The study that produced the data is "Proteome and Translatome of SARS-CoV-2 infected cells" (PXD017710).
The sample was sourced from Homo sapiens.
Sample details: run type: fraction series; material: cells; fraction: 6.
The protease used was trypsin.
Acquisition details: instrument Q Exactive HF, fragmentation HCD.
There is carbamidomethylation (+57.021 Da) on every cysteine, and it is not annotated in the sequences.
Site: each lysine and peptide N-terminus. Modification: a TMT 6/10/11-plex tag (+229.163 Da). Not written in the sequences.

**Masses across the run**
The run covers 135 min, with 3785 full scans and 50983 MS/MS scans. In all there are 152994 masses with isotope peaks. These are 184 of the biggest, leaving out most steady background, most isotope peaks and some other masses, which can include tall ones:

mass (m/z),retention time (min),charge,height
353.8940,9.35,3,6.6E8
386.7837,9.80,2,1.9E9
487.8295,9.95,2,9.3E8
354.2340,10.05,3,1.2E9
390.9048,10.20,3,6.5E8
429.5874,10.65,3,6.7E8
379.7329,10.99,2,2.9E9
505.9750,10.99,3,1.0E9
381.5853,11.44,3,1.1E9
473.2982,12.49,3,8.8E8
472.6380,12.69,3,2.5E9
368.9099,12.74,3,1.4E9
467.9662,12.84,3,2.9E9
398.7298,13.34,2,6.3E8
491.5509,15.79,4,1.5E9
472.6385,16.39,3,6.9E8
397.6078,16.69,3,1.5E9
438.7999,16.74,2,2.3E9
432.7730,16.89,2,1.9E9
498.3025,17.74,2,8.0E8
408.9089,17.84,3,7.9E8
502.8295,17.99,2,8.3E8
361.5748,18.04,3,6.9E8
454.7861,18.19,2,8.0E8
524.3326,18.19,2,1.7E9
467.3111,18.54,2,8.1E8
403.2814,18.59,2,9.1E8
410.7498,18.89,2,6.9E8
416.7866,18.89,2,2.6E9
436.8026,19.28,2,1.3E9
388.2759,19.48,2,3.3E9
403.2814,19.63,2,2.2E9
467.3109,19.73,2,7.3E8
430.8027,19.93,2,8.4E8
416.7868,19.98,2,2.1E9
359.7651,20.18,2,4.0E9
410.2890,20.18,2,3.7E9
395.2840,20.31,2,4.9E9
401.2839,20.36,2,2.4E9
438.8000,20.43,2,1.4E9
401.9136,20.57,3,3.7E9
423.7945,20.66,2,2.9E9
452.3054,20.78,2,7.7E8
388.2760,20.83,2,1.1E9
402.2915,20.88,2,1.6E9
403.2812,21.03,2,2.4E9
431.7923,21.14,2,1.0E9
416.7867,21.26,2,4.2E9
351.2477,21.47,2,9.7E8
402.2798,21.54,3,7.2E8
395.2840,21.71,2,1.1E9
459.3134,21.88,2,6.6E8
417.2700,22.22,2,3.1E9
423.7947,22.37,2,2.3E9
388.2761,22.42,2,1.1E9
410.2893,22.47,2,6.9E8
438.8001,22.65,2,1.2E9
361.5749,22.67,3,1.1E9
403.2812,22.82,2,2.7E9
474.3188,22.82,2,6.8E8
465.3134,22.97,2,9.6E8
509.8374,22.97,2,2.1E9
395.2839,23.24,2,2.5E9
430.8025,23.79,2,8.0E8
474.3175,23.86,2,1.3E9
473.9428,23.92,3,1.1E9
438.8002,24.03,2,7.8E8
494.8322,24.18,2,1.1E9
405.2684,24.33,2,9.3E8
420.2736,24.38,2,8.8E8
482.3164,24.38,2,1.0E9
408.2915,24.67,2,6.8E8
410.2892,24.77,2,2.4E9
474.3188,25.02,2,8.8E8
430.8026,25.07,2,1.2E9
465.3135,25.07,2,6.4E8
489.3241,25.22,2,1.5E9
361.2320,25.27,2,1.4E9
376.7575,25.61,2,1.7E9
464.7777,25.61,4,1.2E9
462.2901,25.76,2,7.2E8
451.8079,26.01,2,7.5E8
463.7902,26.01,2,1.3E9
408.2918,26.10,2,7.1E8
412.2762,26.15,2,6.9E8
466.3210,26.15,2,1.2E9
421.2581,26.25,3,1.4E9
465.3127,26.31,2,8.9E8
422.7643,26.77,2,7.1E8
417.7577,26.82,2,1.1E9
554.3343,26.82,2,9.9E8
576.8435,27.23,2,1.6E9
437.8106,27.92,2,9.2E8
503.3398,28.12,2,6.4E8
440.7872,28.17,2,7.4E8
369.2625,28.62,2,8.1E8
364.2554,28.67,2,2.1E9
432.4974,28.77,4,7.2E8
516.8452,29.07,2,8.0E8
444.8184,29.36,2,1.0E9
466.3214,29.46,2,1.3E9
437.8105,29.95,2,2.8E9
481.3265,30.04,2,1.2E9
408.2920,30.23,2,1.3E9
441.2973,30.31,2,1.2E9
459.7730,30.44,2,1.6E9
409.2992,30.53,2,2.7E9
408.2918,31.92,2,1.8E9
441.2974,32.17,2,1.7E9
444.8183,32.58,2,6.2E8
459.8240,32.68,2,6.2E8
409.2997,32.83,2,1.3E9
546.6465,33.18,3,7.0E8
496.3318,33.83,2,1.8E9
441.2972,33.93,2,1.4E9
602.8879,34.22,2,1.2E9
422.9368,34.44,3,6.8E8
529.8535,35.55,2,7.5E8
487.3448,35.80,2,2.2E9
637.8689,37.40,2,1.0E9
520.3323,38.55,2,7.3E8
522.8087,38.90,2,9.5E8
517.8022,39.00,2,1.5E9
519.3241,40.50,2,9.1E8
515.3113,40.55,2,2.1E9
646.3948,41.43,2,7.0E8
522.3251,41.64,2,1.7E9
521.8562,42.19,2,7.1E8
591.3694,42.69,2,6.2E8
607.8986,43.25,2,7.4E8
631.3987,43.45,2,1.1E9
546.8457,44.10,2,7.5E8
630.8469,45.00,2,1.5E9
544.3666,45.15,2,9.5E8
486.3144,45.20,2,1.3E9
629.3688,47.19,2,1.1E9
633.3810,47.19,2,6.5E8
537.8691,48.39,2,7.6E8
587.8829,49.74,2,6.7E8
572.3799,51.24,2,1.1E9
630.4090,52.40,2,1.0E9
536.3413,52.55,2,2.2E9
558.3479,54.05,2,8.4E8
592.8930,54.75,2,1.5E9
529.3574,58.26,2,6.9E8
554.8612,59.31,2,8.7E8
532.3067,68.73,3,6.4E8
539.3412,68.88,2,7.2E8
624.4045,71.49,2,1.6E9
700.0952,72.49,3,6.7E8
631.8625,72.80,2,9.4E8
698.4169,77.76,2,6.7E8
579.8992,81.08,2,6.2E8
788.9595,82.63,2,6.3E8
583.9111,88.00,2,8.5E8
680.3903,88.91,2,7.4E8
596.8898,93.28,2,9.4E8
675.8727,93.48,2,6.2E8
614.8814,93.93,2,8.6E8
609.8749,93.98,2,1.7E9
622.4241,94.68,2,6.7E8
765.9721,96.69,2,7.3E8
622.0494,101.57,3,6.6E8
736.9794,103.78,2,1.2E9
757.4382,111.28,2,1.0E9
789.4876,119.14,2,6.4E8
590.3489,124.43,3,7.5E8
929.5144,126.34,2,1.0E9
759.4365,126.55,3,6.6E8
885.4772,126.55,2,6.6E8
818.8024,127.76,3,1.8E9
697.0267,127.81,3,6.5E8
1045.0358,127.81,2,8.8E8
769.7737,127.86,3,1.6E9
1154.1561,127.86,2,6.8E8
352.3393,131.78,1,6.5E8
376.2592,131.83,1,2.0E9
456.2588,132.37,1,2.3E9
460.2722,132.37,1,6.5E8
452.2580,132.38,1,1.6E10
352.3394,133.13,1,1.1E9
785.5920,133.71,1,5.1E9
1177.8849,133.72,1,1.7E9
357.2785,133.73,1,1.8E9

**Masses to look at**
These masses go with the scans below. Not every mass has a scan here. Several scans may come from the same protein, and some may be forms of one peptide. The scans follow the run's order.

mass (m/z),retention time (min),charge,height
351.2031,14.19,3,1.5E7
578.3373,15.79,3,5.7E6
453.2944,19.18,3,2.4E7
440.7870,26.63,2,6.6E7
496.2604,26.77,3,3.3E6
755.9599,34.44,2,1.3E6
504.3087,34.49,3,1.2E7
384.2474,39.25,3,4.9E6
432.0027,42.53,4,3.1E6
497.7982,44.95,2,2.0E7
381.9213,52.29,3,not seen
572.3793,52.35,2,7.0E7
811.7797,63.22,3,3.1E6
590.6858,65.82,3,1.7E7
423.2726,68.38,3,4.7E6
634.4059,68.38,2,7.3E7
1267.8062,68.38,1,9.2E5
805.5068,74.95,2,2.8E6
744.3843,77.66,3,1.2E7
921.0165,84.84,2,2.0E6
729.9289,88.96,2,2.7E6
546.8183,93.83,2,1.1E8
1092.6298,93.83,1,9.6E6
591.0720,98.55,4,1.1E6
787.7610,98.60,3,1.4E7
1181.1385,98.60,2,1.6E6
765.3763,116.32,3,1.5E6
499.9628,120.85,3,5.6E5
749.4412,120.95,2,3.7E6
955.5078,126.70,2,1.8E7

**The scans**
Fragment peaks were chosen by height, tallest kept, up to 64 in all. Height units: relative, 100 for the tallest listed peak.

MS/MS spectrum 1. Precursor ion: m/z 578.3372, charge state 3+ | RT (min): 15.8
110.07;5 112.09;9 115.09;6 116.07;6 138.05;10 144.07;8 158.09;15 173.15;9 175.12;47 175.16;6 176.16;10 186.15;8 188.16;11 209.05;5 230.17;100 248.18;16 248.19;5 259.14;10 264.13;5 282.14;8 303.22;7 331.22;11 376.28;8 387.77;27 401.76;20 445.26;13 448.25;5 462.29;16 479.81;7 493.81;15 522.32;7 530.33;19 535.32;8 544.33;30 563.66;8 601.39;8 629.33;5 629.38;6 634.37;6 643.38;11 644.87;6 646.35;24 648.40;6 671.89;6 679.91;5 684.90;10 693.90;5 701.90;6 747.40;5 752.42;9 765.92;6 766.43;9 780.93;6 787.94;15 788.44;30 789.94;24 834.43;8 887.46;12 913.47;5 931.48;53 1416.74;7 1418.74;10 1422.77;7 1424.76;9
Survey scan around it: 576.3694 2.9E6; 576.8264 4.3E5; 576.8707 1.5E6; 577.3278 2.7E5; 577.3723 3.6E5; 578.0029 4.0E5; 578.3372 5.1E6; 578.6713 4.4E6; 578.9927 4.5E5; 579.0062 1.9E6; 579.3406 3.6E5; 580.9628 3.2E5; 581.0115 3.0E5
Match: TNKPSTPTTATR [confident]
From: Spastin (SPAST, Q9UBP0)
Ion assignments:
R-NH3 immonium	112.09
y_1-NH3	158.09
y_1	175.12
cleaved tag	230.17
y_2-NH3	259.14
a_1	303.22
b_1	331.22
b_3²⁺	401.76
b_2	445.26
y_4	448.25
b_5²⁺	493.81
b_6-H2O²⁺	535.32
b_6²⁺	544.33
y_6-NH3	629.33
b_8-H2O²⁺	634.37
b_8²⁺	643.38
y_10²⁺	644.87
y_6	646.35
b_9-H2O²⁺	684.90
b_9²⁺	693.90
y_11²⁺	701.90
y_7	747.40
y_8	834.43
y_9-H2O	913.47
y_9	931.48

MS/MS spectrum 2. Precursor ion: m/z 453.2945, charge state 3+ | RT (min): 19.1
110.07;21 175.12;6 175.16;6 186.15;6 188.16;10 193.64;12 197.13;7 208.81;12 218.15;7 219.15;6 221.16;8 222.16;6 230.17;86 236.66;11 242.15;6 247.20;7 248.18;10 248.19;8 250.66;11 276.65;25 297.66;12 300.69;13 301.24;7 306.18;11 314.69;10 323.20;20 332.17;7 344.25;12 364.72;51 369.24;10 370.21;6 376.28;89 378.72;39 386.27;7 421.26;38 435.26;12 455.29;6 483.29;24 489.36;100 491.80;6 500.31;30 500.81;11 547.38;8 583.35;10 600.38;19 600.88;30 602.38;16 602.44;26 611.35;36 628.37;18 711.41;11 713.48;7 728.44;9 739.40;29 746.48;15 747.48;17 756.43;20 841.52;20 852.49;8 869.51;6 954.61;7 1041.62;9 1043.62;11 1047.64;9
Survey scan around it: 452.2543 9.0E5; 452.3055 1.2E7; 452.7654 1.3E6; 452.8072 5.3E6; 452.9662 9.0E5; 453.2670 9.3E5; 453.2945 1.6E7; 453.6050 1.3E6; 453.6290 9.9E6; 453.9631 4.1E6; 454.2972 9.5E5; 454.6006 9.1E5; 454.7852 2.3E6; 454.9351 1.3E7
Match: RNQQILK [confident]
From: Early endosome antigen 1 (EEA1, Q15075)
Ion assignments:
b_1²⁺	193.64
cleaved tag	230.17
b_2-NH3²⁺	242.15
b_2²⁺	250.66
b_3-NH3²⁺	306.18
b_3²⁺	314.69
b_4-NH3²⁺	370.21
y_1	376.28
b_4²⁺	378.72
b_1	386.27
b_5²⁺	435.26
b_2-NH3	483.29
y_2	489.36
b_6²⁺	491.80
b_2	500.31
a_3	600.38
y_3	602.44
b_3-NH3	611.35
b_3	628.37
y_4-NH3	713.48
a_4	728.44
b_4-NH3	739.40
b_4	756.43
a_5	841.52
b_5-NH3	852.49
b_5	869.51

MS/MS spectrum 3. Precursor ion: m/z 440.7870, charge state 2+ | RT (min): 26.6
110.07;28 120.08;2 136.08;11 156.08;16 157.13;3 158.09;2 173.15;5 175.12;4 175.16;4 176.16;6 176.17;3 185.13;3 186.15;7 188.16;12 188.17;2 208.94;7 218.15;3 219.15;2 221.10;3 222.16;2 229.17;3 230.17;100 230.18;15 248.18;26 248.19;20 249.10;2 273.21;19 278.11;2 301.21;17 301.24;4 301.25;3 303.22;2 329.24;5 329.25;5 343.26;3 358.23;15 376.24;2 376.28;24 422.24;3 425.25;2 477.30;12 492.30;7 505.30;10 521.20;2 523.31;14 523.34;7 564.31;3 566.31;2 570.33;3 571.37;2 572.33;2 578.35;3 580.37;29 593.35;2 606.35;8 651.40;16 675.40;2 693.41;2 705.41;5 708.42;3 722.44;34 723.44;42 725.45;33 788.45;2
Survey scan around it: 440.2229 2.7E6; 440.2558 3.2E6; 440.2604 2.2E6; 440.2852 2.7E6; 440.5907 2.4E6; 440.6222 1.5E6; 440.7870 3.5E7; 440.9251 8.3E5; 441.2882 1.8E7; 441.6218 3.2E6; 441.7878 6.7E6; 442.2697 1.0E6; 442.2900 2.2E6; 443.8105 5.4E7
Match: no peptide assigned

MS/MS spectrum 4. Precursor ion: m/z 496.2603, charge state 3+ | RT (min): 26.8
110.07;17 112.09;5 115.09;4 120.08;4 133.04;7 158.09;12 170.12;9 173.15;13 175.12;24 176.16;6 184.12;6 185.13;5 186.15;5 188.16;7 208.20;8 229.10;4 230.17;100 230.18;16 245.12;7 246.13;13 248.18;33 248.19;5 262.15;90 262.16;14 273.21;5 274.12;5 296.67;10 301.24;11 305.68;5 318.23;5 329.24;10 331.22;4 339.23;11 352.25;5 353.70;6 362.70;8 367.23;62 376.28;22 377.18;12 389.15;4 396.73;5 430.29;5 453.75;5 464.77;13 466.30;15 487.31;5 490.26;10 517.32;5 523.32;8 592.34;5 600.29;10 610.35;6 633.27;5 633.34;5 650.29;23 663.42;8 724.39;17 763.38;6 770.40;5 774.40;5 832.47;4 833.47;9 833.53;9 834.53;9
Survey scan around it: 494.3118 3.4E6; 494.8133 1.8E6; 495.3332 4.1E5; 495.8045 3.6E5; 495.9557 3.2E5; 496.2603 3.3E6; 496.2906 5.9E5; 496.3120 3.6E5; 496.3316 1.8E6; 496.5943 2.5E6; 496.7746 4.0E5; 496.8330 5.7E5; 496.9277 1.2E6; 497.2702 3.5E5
Match: HVGSNLCLDSR [confident]
From: Polypeptide N-acetylgalactosaminyltransferase 2 (GALNT2, Q10471)
Ion assignments:
H immonium	110.07
R-NH3 immonium	112.09
C(cam) immonium	133.04
y_1-NH3	158.09
y_1	175.12
b_1²⁺	184.12
cleaved tag	230.17
y_2-NH3	245.12
int(LC-CO)	246.13
y_2	262.15
b_3²⁺	262.16
int(LC)	274.12
b_4-H2O²⁺	296.67
b_4²⁺	305.68
a_1	339.23
b_5-H2O²⁺	353.70
b_5²⁺	362.70
b_1	367.23
y_3	377.18
int(CLD)	389.15
b_2	466.30
y_4	490.26
b_3	523.32
b_4-H2O	592.34
b_4	610.35
y_5-NH3	633.27
y_5	650.29
b_5	724.39
y_6	763.38

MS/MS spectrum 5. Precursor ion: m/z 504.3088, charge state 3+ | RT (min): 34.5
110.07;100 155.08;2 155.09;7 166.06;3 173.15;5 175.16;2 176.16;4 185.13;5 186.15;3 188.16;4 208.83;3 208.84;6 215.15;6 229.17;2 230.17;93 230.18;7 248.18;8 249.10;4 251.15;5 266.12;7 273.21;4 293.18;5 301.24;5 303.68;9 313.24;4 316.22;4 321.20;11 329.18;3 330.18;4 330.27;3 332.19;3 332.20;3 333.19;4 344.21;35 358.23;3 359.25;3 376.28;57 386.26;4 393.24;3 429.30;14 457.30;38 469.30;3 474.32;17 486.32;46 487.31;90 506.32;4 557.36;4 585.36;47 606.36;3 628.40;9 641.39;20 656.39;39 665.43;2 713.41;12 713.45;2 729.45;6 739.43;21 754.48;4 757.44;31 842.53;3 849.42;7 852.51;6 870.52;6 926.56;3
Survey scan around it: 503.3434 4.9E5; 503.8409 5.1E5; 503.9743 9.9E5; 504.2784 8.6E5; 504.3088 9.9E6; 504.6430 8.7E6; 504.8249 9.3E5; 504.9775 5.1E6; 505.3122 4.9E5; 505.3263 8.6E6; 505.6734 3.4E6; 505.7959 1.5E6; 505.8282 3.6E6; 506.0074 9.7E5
Match: NIQATLHQK [confident]
From: Early endosome antigen 1 (EEA1, Q15075)
Ion assignments:
H immonium	110.07
cleaved tag	230.17
int(LH)	251.15
int(HQ)	266.12
a_1	316.22
y_3²⁺	321.20
b_1	344.21
y_1-NH3	359.25
y_1	376.28
a_2	429.30
b_2	457.30
y_2-H2O	486.32
y_2-NH3	487.31
a_3	557.36
b_3	585.36
a_4	628.40
y_3	641.39
b_4	656.39
a_5	729.45
b_5-H2O	739.43
y_4	754.48
b_5	757.44
a_6	842.53
b_6-H2O	852.51
b_6	870.52
y_6	926.56

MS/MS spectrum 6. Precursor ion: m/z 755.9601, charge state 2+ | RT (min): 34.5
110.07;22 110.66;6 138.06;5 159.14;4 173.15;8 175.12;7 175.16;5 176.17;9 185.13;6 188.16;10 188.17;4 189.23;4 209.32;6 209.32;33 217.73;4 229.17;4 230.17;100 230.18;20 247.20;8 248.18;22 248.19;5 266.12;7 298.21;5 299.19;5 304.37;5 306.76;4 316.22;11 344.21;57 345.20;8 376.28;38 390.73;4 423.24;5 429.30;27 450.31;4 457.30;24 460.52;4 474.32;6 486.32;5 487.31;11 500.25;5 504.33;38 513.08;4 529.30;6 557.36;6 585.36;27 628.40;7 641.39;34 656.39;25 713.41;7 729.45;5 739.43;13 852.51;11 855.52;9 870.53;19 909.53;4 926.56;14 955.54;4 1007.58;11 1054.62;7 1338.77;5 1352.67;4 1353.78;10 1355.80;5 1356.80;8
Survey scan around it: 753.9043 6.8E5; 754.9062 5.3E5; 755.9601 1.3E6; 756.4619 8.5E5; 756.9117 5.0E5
The same neutral mass as scan 5, at another charge and at about the same time. Recurring here: that scan's b_1, b_2, b_3, b_4, b_6, y_1, y_3 and y_6.
Match: NIQATLHQK [confident]
From: Early endosome antigen 1 (EEA1, Q15075)
Ion assignments:
H immonium	110.07
cleaved tag	230.17
int(HQ)	266.12
a_1	316.22
b_1	344.21
y_1	376.28
int(ATLH)	423.24
a_2	429.30
b_2	457.30
y_2-H2O	486.32
y_2-NH3	487.31
y_2	504.33
a_3	557.36
b_3	585.36
a_4	628.40
y_3	641.39
b_4	656.39
b_5-H2O	739.43
b_6-H2O	852.51
y_5	855.52
b_6	870.53
y_6-NH3	909.53
y_6	926.56
b_7	1007.58
y_7	1054.62

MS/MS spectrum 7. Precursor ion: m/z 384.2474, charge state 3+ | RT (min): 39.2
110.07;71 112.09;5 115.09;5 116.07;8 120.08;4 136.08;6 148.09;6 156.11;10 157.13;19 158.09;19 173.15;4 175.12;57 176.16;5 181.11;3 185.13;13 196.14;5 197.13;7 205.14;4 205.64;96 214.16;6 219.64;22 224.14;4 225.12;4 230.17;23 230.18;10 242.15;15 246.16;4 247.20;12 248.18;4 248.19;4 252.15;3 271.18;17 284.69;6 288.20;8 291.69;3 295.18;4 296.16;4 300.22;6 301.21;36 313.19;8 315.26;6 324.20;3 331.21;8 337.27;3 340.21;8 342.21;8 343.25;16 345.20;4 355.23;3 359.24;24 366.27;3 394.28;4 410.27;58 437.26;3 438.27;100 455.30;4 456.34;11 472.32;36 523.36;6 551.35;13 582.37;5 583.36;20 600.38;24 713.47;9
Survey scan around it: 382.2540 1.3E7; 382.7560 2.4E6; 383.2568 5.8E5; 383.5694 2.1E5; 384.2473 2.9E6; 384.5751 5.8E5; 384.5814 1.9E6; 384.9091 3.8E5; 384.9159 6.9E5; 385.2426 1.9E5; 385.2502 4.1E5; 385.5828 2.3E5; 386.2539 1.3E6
Match: AHLGALLAR [confident]
From: Cholecystokinin (CCK, P06307)
Ion assignments:
H immonium	110.07
R-NH3 immonium	112.09
int(AL-CO)	157.13
y_1-NH3	158.09
y_1	175.12
int(AL)	185.13
b_2²⁺	219.64
cleaved tag	230.17
int(LGA)	242.15
y_2	246.16
b_1	301.21
b_5²⁺	340.21
y_3-NH3	342.21
int(LGAL)	355.23
y_3	359.24
a_2	410.27
b_2	438.27
y_4-NH3	455.30
y_4	472.32
a_3	523.36
b_3	551.35
y_6-NH3	583.36
y_6	600.38
y_7	713.47

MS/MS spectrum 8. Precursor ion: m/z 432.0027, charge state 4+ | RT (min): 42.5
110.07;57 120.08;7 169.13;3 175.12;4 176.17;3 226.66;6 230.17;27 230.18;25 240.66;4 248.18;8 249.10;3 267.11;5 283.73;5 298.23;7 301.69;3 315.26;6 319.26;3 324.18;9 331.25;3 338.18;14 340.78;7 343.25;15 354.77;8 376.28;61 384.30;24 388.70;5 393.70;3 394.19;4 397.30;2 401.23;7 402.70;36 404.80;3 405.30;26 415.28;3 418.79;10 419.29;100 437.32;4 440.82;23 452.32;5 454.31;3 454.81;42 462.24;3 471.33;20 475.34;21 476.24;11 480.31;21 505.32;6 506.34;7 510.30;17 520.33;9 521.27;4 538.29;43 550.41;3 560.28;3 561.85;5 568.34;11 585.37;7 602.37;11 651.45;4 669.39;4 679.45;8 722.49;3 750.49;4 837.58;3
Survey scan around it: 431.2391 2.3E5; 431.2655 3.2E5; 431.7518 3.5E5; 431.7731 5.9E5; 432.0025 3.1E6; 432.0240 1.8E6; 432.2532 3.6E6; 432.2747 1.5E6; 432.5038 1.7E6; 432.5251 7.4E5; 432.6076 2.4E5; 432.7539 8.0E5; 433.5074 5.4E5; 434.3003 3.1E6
Match: GNHHEFVSLVK [confident]
From: Vacuolar protein sorting-associated protein 26B (VPS26B, Q4G0F5)
Ion assignments:
H immonium	110.07
F immonium	120.08
cleaved tag	230.17
b_4²⁺	338.18
y_1	376.28
b_5-H2O²⁺	393.70
b_5-NH3²⁺	394.19
b_2	401.23
b_5²⁺	402.70
y_2	475.34
b_6²⁺	476.24
a_3	510.30
b_3-NH3	521.27
b_3	538.29
b_8-H2O²⁺	560.28

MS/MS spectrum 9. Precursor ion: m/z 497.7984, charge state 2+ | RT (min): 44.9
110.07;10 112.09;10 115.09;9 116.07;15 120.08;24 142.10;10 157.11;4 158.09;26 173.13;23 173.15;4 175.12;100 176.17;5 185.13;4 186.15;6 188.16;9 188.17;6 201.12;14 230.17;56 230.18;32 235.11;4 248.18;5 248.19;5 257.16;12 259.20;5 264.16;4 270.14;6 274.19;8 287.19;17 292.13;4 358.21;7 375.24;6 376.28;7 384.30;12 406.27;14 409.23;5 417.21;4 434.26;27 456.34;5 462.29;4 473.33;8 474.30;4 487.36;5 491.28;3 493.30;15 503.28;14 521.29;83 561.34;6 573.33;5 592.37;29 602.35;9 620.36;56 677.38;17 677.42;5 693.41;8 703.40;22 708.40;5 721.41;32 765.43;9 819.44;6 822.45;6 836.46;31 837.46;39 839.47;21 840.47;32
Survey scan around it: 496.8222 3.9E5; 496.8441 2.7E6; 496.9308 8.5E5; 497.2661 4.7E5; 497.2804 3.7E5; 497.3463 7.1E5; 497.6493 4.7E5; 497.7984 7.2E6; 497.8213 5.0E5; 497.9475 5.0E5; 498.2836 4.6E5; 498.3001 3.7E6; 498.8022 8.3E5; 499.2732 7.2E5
Match: GFSVTVR [confident]
From: Early endosome antigen 1 (EEA1, Q15075)
Ion assignments:
R-NH3 immonium	112.09
F immonium	120.08
y_1-H2O	157.11
y_1-NH3	158.09
int(VT-CO)	173.13
y_1	175.12
int(VT)	201.12
cleaved tag	230.17
int(FS)	235.11
y_2-NH3	257.16
a_1	259.20
y_2	274.19
b_1	287.19
y_3-NH3	358.21
y_3	375.24
a_2	406.27
b_2	434.26
y_4	474.30
a_3	493.30
b_3-H2O	503.28
b_3	521.29
y_5	561.34
a_4	592.37
b_4-H2O	602.35
b_4	620.36
a_5	693.41
b_5-H2O	703.40
y_6	708.40
b_5	721.41

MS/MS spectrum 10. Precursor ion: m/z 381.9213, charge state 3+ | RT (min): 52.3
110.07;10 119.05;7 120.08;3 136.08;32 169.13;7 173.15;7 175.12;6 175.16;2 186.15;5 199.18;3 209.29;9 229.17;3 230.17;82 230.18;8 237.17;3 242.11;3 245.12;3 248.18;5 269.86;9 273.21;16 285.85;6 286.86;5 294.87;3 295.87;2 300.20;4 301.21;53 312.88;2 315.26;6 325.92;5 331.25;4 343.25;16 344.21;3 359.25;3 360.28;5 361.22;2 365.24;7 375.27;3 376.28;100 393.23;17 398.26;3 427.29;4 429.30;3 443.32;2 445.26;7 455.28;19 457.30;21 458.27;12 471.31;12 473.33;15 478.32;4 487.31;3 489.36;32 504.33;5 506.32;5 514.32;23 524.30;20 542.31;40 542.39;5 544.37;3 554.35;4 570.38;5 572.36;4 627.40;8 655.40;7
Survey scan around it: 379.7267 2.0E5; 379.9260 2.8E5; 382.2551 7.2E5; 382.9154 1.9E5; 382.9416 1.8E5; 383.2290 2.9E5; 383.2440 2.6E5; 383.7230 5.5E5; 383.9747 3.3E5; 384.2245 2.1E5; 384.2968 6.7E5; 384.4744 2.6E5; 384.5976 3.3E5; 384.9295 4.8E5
Match: APGSLIK [confident]
From: Polypeptide N-acetylgalactosaminyltransferase 2 (GALNT2, Q10471)
Ion assignments:
cleaved tag	230.17
int(PGS)	242.11
a_1	273.21
b_1	301.21
y_1-NH3	359.25
y_5-NH3²⁺	365.24
y_1	376.28
b_2	398.26
a_3	427.29
b_3	455.28
y_2	489.36
a_4	514.32
b_4-H2O	524.30
b_4	542.31
a_5	627.40
b_5	655.40

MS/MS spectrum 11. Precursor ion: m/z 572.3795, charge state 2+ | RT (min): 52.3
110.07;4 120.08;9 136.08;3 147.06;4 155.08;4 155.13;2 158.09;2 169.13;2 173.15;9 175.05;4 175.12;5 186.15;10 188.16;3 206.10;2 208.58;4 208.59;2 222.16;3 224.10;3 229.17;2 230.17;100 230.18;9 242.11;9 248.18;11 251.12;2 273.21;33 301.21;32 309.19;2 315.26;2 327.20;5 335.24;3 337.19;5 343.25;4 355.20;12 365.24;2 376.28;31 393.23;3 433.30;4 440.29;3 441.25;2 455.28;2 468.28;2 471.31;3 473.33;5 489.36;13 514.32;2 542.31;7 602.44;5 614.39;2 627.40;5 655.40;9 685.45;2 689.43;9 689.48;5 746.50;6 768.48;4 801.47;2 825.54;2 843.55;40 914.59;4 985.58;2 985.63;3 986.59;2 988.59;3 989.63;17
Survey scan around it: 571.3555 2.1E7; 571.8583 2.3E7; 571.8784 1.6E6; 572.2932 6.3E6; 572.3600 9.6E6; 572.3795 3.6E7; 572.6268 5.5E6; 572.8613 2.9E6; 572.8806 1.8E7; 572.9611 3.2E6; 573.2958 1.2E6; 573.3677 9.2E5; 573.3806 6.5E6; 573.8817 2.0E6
The same neutral mass as scan 10, at another charge and at about the same time. Shared peaks include scan 10's b_1, b_3, b_4, b_5, y_1 and y_2.
Match: APGSLIK [confident]
From: Polypeptide N-acetylgalactosaminyltransferase 2 (GALNT2, Q10471)
Ion assignments:
int(PGS-H2O)	224.10
cleaved tag	230.17
int(PGS)	242.11
a_1	273.21
b_1	301.21
int(PGSL)	355.20
y_5-NH3²⁺	365.24
y_1	376.28
b_3	455.28
int(PGSLI)	468.28
y_2	489.36
a_4	514.32
b_4	542.31
y_3	602.44
a_5	627.40
b_5	655.40
y_4	689.48
y_5	746.50
b_6	768.48
y_6-H2O	825.54
y_6	843.55

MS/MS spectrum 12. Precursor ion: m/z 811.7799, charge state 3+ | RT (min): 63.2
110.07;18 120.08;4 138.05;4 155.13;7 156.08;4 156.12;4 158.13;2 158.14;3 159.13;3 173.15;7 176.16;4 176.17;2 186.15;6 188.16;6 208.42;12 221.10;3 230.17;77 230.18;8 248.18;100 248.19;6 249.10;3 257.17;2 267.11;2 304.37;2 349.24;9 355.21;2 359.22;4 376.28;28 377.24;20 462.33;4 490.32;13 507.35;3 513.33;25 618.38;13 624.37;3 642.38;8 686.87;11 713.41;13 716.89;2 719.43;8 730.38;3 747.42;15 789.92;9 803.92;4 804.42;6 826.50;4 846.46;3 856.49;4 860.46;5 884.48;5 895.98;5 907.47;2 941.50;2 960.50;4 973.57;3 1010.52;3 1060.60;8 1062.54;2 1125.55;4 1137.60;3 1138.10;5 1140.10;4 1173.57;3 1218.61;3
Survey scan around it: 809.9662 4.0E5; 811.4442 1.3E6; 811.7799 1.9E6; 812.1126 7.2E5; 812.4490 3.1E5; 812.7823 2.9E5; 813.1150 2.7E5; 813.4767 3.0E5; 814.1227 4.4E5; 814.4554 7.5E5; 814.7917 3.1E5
Match: unidentified

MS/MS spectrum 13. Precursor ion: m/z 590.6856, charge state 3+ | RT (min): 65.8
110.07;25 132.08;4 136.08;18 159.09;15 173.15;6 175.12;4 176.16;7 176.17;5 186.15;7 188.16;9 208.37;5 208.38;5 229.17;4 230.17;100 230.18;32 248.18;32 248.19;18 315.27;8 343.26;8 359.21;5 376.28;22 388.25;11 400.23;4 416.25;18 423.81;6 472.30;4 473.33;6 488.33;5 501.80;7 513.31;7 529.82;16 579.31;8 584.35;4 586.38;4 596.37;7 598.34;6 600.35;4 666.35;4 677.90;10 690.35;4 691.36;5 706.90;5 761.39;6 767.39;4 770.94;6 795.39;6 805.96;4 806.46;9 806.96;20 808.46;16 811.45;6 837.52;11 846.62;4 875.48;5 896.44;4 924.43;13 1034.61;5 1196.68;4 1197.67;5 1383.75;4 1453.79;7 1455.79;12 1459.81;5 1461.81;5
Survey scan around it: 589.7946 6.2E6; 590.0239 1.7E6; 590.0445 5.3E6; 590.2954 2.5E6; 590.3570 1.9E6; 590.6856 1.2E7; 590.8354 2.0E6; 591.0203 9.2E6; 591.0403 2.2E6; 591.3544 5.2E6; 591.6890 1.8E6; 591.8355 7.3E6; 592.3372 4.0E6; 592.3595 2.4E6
Match: WYSEELKK [confident]
From: Early endosome antigen 1 (EEA1, Q15075)
Ion assignments:
Y immonium	136.08
W immonium	159.09
cleaved tag	230.17
y_1	376.28
a_1	388.25
b_1	416.25
y_3²⁺	423.81
y_4²⁺	488.33
b_2	579.31
y_6²⁺	596.37
b_3	666.35
y_7²⁺	677.90
a_4	767.39
b_4	795.39
y_3	846.62
a_5	896.44
b_5	924.43

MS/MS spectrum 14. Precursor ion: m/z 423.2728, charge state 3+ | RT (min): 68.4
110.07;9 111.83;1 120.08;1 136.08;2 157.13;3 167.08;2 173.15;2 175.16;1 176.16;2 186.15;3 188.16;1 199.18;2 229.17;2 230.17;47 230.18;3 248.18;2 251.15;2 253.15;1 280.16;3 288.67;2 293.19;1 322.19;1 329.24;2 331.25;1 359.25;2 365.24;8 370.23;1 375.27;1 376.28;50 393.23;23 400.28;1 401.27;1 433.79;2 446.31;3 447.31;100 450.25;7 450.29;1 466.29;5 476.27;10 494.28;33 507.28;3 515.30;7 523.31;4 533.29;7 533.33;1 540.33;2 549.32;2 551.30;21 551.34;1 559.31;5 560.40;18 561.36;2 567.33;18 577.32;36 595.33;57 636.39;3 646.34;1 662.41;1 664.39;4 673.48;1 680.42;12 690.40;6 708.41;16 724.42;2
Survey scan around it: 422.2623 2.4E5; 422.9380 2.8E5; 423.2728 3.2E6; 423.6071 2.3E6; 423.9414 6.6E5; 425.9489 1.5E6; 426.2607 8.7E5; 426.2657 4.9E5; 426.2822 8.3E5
Match: YTTLIAK [confident]
From: Testin (TES, Q9UGI8)
Ion assignments:
Y immonium	136.08
cleaved tag	230.17
y_1-NH3	359.25
a_1	365.24
y_1	376.28
b_1	393.23
y_2	447.31
a_2	466.29
b_2-H2O	476.27
b_2	494.28
y_3	560.40
a_3	567.33
b_3-H2O	577.32
b_3	595.33
y_4	673.48
a_4	680.42
b_4-H2O	690.40
b_4	708.41

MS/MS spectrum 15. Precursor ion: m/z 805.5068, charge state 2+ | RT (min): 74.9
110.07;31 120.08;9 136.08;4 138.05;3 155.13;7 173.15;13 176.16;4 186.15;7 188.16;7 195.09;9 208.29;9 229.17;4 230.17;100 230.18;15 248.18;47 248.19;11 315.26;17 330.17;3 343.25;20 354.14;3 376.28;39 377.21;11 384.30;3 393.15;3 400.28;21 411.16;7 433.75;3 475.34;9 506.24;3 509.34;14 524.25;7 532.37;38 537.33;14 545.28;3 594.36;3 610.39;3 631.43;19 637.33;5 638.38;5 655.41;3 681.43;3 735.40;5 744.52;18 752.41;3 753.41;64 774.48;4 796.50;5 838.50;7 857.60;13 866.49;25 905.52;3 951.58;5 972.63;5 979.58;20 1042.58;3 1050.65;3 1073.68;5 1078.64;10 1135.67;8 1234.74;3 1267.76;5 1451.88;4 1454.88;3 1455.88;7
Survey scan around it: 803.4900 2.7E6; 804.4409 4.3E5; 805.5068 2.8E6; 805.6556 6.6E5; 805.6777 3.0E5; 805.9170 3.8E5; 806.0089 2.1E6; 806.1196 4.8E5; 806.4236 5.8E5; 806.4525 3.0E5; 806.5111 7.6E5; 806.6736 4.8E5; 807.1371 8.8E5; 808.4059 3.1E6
Match: LGHTDILVGVK [confident]
From: Exosome complex component RRP42 (EXOSC7, Q15024)
Ion assignments:
H immonium	110.07
int(GH)	195.09
cleaved tag	230.17
a_1	315.26
int(TDI)	330.17
b_1	343.25
int(HTD)	354.14
y_1	376.28
b_5²⁺	377.21
b_2	400.28
int(GHTD)	411.16
b_6²⁺	433.75
y_2	475.34
a_3	509.34
y_3	532.37
b_3	537.33
a_4	610.39
y_4	631.43
b_4	638.38
b_5-H2O	735.40
y_5	744.52
b_5	753.41
p-H2O²⁺	796.50
a_6	838.50
y_6	857.60
b_6	866.49
a_7	951.58
y_7	972.63
b_7	979.58
a_8	1050.65
y_8	1073.68
b_8	1078.64
b_9	1135.67
b_10	1234.74
y_10	1267.76

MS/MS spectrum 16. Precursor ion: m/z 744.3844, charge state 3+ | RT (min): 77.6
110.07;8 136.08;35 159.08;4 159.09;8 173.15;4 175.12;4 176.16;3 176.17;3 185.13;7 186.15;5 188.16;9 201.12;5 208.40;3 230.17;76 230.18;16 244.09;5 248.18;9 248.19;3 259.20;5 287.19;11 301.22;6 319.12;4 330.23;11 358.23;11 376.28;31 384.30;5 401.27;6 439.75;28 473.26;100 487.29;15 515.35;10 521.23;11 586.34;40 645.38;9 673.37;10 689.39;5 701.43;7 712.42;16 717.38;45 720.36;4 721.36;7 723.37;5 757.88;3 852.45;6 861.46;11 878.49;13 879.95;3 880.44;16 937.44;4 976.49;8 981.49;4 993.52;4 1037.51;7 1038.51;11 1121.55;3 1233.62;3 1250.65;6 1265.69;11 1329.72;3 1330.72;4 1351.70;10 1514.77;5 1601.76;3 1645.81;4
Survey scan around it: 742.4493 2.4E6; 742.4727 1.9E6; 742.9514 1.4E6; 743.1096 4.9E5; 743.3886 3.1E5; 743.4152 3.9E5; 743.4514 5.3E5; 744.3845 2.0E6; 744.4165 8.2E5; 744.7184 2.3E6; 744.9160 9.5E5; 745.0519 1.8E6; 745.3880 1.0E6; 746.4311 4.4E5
Match: GADIMYTGTVDCWRK [confident]
From: ADP/ATP translocase 3 (SLC25A6, P12236) (or a close relative)
Ion assignments:
Y immonium	136.08
int(TG)	159.08
W immonium	159.09
int(TV)	201.12
cleaved tag	230.17
a_1	259.20
b_1	287.19
a_2	330.23
b_2	358.23
y_1	376.28
y_4²⁺	439.75
b_3	473.26
y_2-NH3	515.35
b_4	586.34
a_5	689.39
y_3-NH3	701.43
b_5	717.38
y_10²⁺	757.88
a_6	852.45
y_4-NH3	861.46
y_4	878.49
y_12²⁺	879.95
b_6	880.44
y_5-NH3	976.49
b_7	981.49
y_5	993.52
b_8	1038.51
b_9-H2O	1121.55
y_8-NH3	1233.62
y_8	1250.65
y_9	1351.70
y_10	1514.77
y_11	1645.81

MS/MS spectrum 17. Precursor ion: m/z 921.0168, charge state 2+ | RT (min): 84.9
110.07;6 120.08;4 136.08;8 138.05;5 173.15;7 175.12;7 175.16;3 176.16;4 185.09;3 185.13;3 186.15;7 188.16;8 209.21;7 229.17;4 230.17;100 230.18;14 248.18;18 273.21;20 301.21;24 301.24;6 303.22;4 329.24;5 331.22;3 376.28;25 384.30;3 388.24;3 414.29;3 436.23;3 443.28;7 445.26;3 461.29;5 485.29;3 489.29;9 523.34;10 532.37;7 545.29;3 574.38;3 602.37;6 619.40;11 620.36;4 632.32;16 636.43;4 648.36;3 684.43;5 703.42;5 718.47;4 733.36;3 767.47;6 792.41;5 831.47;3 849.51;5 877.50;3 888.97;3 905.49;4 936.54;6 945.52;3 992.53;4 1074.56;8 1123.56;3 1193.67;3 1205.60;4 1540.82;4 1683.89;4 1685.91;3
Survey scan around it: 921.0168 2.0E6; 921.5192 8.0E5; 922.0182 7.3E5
Match: APSYSGLSMVSGVK [confident]
From: Spastin (SPAST, Q9UBP0)
Ion assignments:
Y immonium	136.08
cleaved tag	230.17
a_1	273.21
b_1	301.21
y_1	376.28
b_3	485.29
y_3	532.37
y_4-NH3	602.37
y_4	619.40
a_4	620.36
b_4	648.36
y_5	718.47
b_6	792.41
y_6	849.51
a_7	877.50
b_7	905.49
y_7	936.54
b_8	992.53
b_9	1123.56
y_10	1193.67
y_13	1540.82

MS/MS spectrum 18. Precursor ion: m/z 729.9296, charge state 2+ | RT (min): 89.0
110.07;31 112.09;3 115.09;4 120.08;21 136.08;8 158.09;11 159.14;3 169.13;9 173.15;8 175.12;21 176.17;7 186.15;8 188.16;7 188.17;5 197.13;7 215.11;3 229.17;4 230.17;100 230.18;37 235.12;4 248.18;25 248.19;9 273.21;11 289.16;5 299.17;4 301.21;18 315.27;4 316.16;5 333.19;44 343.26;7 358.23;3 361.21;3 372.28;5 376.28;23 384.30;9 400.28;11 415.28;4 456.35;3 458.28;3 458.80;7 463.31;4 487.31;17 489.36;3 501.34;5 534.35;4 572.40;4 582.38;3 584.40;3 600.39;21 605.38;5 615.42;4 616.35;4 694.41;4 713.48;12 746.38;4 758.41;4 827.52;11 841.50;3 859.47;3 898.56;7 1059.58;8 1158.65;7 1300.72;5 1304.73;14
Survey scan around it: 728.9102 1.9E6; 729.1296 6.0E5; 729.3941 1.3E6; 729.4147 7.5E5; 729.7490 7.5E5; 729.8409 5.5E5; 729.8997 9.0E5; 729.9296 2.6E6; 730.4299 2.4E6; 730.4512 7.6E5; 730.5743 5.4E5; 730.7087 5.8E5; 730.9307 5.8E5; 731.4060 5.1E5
Match: AVSLINAIDTGR [confident]
From: COMM domain-containing protein 10 (COMMD10, Q9Y6G5)
Ion assignments:
R-NH3 immonium	112.09
y_1-NH3	158.09
y_1	175.12
y_2-NH3	215.11
cleaved tag	230.17
a_1	273.21
int(INA)	299.17
b_1	301.21
y_3-NH3	316.16
y_3	333.19
a_2	372.28
b_2	400.28
b_3	487.31
a_4	572.40
b_4-H2O	582.38
b_4	600.39
b_5	713.48
y_7	746.38
b_6	827.52
y_8	859.47
b_7	898.56
y_10	1059.58
y_11	1158.65

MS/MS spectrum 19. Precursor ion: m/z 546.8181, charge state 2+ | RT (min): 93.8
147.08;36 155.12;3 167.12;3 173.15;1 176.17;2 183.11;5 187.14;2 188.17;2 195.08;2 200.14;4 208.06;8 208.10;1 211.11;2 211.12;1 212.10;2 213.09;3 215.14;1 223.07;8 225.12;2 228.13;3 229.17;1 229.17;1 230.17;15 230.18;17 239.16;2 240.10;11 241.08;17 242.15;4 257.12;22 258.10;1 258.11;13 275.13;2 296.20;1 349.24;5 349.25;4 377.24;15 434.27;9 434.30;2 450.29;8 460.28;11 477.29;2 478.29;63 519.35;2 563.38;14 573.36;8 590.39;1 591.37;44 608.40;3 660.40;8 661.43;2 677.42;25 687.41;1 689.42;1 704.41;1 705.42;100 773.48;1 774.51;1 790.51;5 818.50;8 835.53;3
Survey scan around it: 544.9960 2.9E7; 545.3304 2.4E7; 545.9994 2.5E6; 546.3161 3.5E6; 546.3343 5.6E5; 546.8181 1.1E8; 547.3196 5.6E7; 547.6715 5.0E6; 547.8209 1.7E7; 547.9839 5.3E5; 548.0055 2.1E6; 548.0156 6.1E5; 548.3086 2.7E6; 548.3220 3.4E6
Match: FTLNLQQ [confident]
From: Polypeptide N-acetylgalactosaminyltransferase 2 (GALNT2, Q10471)
Ion assignments:
y_1	147.08
int(TL-CO)	187.14
int(LN-CO)	200.14
int(TL)	215.14
int(LN)	228.13
cleaved tag	230.17
int(LQ)	242.15
y_2-H2O	257.12
y_2-NH3	258.11
y_2	275.13
a_1	349.24
b_1	377.24
a_2	450.29
b_2-H2O	460.28
b_2	478.29
a_3	563.38
b_3-H2O	573.36
b_3	591.37
a_4	677.42
b_4-H2O	687.41
b_4	705.42
a_5	790.51
b_5	818.50

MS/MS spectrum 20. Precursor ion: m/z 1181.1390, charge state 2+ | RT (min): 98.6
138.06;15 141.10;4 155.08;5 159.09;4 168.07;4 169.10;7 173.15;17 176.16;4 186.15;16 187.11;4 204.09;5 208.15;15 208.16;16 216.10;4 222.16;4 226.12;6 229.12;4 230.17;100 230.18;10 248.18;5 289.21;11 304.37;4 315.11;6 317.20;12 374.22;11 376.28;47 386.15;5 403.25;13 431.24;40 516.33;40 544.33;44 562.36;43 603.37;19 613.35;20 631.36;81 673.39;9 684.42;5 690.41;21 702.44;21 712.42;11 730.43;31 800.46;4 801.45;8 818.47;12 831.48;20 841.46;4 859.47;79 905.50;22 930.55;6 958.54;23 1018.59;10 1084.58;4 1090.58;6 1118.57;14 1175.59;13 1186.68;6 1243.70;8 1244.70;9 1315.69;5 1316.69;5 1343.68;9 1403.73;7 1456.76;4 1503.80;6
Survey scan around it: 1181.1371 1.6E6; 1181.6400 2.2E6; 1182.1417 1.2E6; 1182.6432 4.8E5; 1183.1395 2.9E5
Match: SGGLSVEVCGPALSQQWK [confident]
From: Polypeptide N-acetylgalactosaminyltransferase 2 (GALNT2, Q10471)
Ion assignments:
int(PA-CO)	141.10
int(GP)	155.08
W immonium	159.09
int(PA)	169.10
int(SV)	187.11
int(SQ)	216.10
int(GPA)	226.12
int(VE)	229.12
cleaved tag	230.17
a_1	289.21
int(CGP)	315.11
b_1	317.20
b_2	374.22
y_1	376.28
int(CGPA)	386.15
a_3	403.25
b_3	431.24
a_4	516.33
b_4	544.33
y_2	562.36
a_5	603.37
b_5-H2O	613.35
b_5	631.36
y_3-NH3	673.39
y_3	690.41
a_6	702.44
b_6-H2O	712.42
b_6	730.43
y_4-H2O	800.46
y_4-NH3	801.45
y_4	818.47
a_7	831.48
b_7-H2O	841.46
b_7	859.47
y_5	905.50
a_8	930.55
b_8	958.54
y_6	1018.59
a_9	1090.58
b_9	1118.57
b_10	1175.59
y_8	1186.68
y_9	1243.70
y_9+i	1244.70
a_12	1315.69
a_12+i	1316.69
b_12	1343.68
y_10	1403.73
b_13	1456.76

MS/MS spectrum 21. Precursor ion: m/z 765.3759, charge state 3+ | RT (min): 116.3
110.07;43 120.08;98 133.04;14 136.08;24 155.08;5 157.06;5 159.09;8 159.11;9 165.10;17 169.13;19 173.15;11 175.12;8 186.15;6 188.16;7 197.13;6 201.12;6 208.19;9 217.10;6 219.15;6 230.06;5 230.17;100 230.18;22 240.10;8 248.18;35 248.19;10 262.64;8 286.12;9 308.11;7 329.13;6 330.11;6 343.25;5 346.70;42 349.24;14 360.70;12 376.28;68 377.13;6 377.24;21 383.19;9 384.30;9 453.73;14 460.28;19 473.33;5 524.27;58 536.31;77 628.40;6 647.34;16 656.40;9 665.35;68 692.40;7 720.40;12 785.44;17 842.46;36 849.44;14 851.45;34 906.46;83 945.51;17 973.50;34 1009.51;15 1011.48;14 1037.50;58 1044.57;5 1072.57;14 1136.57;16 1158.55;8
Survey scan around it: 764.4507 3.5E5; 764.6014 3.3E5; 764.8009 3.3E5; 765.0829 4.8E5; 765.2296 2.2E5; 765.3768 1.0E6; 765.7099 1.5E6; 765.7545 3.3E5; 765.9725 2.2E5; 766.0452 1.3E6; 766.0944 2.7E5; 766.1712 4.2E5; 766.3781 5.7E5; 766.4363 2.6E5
Match: FM[Oxidation]PVEGMVFCSVECK [confident]
From: Testin (TES, Q9UGI8)
Ion assignments:
F immonium	120.08
C(cam) immonium	133.04
int(PV-CO)	169.13
int(PV)	197.13
cleaved tag	230.17
int(FC)	308.11
a_1	349.24
y_1	376.28
b_1	377.24
int(PVEG)	383.19
b_2-CH4SO	460.28
b_2	524.27
y_2	536.31
y_3-H2O	647.34
b_4-CH4SO	656.40
y_3	665.35
a_4	692.40
b_4	720.40
b_5-CH4SO	785.44
b_6-CH4SO	842.46
b_5	849.44
y_5	851.45
b_6	906.46
b_7-CH4SO	973.50
a_7	1009.51
y_6	1011.48
b_7	1037.50
b_8-CH4SO	1072.57
b_8	1136.57
y_7	1158.55

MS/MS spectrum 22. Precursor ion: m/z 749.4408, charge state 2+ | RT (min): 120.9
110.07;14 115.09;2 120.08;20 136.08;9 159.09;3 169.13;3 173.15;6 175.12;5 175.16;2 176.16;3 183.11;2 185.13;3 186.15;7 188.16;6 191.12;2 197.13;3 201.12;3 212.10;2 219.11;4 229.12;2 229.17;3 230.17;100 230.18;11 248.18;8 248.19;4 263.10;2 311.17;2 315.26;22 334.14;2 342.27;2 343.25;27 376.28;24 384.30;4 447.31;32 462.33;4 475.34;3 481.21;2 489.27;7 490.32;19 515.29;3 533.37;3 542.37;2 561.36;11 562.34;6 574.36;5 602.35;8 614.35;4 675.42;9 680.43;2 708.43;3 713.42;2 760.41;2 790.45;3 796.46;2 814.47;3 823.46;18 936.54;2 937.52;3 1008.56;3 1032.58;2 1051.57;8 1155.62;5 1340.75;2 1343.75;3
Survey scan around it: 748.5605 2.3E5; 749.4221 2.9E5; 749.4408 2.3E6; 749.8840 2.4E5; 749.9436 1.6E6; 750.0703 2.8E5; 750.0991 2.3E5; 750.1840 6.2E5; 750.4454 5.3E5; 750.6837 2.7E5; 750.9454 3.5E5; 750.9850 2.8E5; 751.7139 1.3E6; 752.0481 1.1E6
Match: IFAFDLDAK [confident]
From: 28S rRNA (cytosine-C(5))-methyltransferase (NSUN5, Q96P11)
Ion assignments:
F immonium	120.08
int(FA-CO)	191.12
int(DL-CO)	201.12
int(FA)	219.11
int(DL)	229.12
cleaved tag	230.17
int(FD)	263.10
a_1	315.26
int(AFD)	334.14
b_1	343.25
y_1	376.28
y_2	447.31
a_2	462.33
int(FAFD)	481.21
b_2	490.32
a_3	533.37
b_3	561.36
y_3	562.34
y_4	675.42
a_4	680.43
b_4	708.43
y_5	790.45
b_5	823.46
b_6	936.54
y_6	937.52
y_7	1008.56
b_7	1051.57
y_8	1155.62

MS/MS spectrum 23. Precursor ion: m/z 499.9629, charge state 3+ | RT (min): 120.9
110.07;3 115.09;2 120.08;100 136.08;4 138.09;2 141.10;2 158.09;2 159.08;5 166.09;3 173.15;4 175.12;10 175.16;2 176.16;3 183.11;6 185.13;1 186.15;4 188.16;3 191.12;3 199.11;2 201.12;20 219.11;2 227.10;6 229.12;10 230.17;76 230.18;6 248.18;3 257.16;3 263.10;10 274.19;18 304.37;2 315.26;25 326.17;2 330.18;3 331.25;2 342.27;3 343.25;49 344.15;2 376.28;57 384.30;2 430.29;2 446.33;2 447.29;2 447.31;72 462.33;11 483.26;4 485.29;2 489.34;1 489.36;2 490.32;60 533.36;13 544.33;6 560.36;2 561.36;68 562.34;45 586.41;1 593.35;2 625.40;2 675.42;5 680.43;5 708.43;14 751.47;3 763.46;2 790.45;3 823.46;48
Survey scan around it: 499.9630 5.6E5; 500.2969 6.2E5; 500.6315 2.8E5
The same neutral mass as scan 22, in a different charge state and at about the same time. Shared peaks include that scan's b_3, b_4, b_5, y_1, y_2, y_3, y_4 and y_5.
Match: IFAFDLDAK [confident]
From: 28S rRNA (cytosine-C(5))-methyltransferase (NSUN5, Q96P11)
Ion assignments:
F immonium	120.08
int(FA-CO)	191.12
int(DL-CO)	201.12
int(FA)	219.11
int(DL)	229.12
cleaved tag	230.17
int(FD)	263.10
a_1	315.26
b_1	343.25
int(DLD)	344.15
y_1	376.28
y_2-NH3	430.29
y_2	447.31
a_2	462.33
b_2	490.32
a_3	533.36
y_3-H2O	544.33
b_3	561.36
y_3	562.34
y_4	675.42
a_4	680.43
b_4	708.43
y_5	790.45
b_5	823.46

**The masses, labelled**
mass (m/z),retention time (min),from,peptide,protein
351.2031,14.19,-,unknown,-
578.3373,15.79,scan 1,TNKPSTPTTATR,SPAST
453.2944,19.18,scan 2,RNQQILK,EEA1
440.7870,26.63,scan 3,unknown,-
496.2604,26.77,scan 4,HVGSNLCLDSR,GALNT2
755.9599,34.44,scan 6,NIQATLHQK,EEA1
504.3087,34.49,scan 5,NIQATLHQK,EEA1
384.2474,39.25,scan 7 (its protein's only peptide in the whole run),AHLGALLAR,CCK (rests on one peptide)
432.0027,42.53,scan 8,GNHHEFVSLVK,VPS26B
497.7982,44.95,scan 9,GFSVTVR,EEA1
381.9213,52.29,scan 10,APGSLIK,GALNT2
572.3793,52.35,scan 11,APGSLIK,GALNT2
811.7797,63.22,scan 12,unknown,-
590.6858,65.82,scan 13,WYSEELKK,EEA1
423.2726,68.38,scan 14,YTTLIAK,TES
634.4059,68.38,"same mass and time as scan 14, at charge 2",YTTLIAK,TES
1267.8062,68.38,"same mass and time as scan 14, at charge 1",YTTLIAK,TES
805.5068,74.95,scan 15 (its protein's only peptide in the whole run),LGHTDILVGVK,EXOSC7 (rests on one peptide)
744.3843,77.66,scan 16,GADIMYTGTVDCWRK,SLC25A6 (or a close relative)
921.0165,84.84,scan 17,APSYSGLSMVSGVK,SPAST
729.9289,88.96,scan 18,AVSLINAIDTGR,COMMD10
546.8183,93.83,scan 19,FTLNLQQ,GALNT2
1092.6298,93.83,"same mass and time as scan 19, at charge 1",FTLNLQQ,GALNT2
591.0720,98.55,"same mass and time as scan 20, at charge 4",SGGLSVEVCGPALSQQWK,GALNT2
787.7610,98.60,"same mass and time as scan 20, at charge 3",SGGLSVEVCGPALSQQWK,GALNT2
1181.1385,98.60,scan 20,SGGLSVEVCGPALSQQWK,GALNT2
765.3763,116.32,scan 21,FM[Oxidation]PVEGMVFCSVECK,TES
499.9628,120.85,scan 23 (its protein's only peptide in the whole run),IFAFDLDAK,NSUN5 (rests on one peptide)
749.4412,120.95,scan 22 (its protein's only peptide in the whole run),IFAFDLDAK,NSUN5 (rests on one peptide)
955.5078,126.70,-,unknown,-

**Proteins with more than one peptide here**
- Scans 1 and 17: 2 peptides of Spastin (SPAST, Q9UBP0). These scans cover residues 266-279 and 298-309 of its 616 residues.
- Scans 2, 5, 6, 9 and 13: 4 peptides of Early endosome antigen 1 (EEA1, Q15075). These scans cover residues 104-111, 334-342, 1191-1197 and 1364-1370 of its 1411 residues.
- Scans 4, 10, 11, 19 and 20: 4 peptides of Polypeptide N-acetylgalactosaminyltransferase 2 (GALNT2, Q10471). These scans cover residues 503-509, 533-543 and 547-571 of its 571 residues.
- Scans 14 and 21: 2 peptides of Testin (TES, Q9UGI8). These scans cover residues 72-78 and 403-417 of its 421 residues.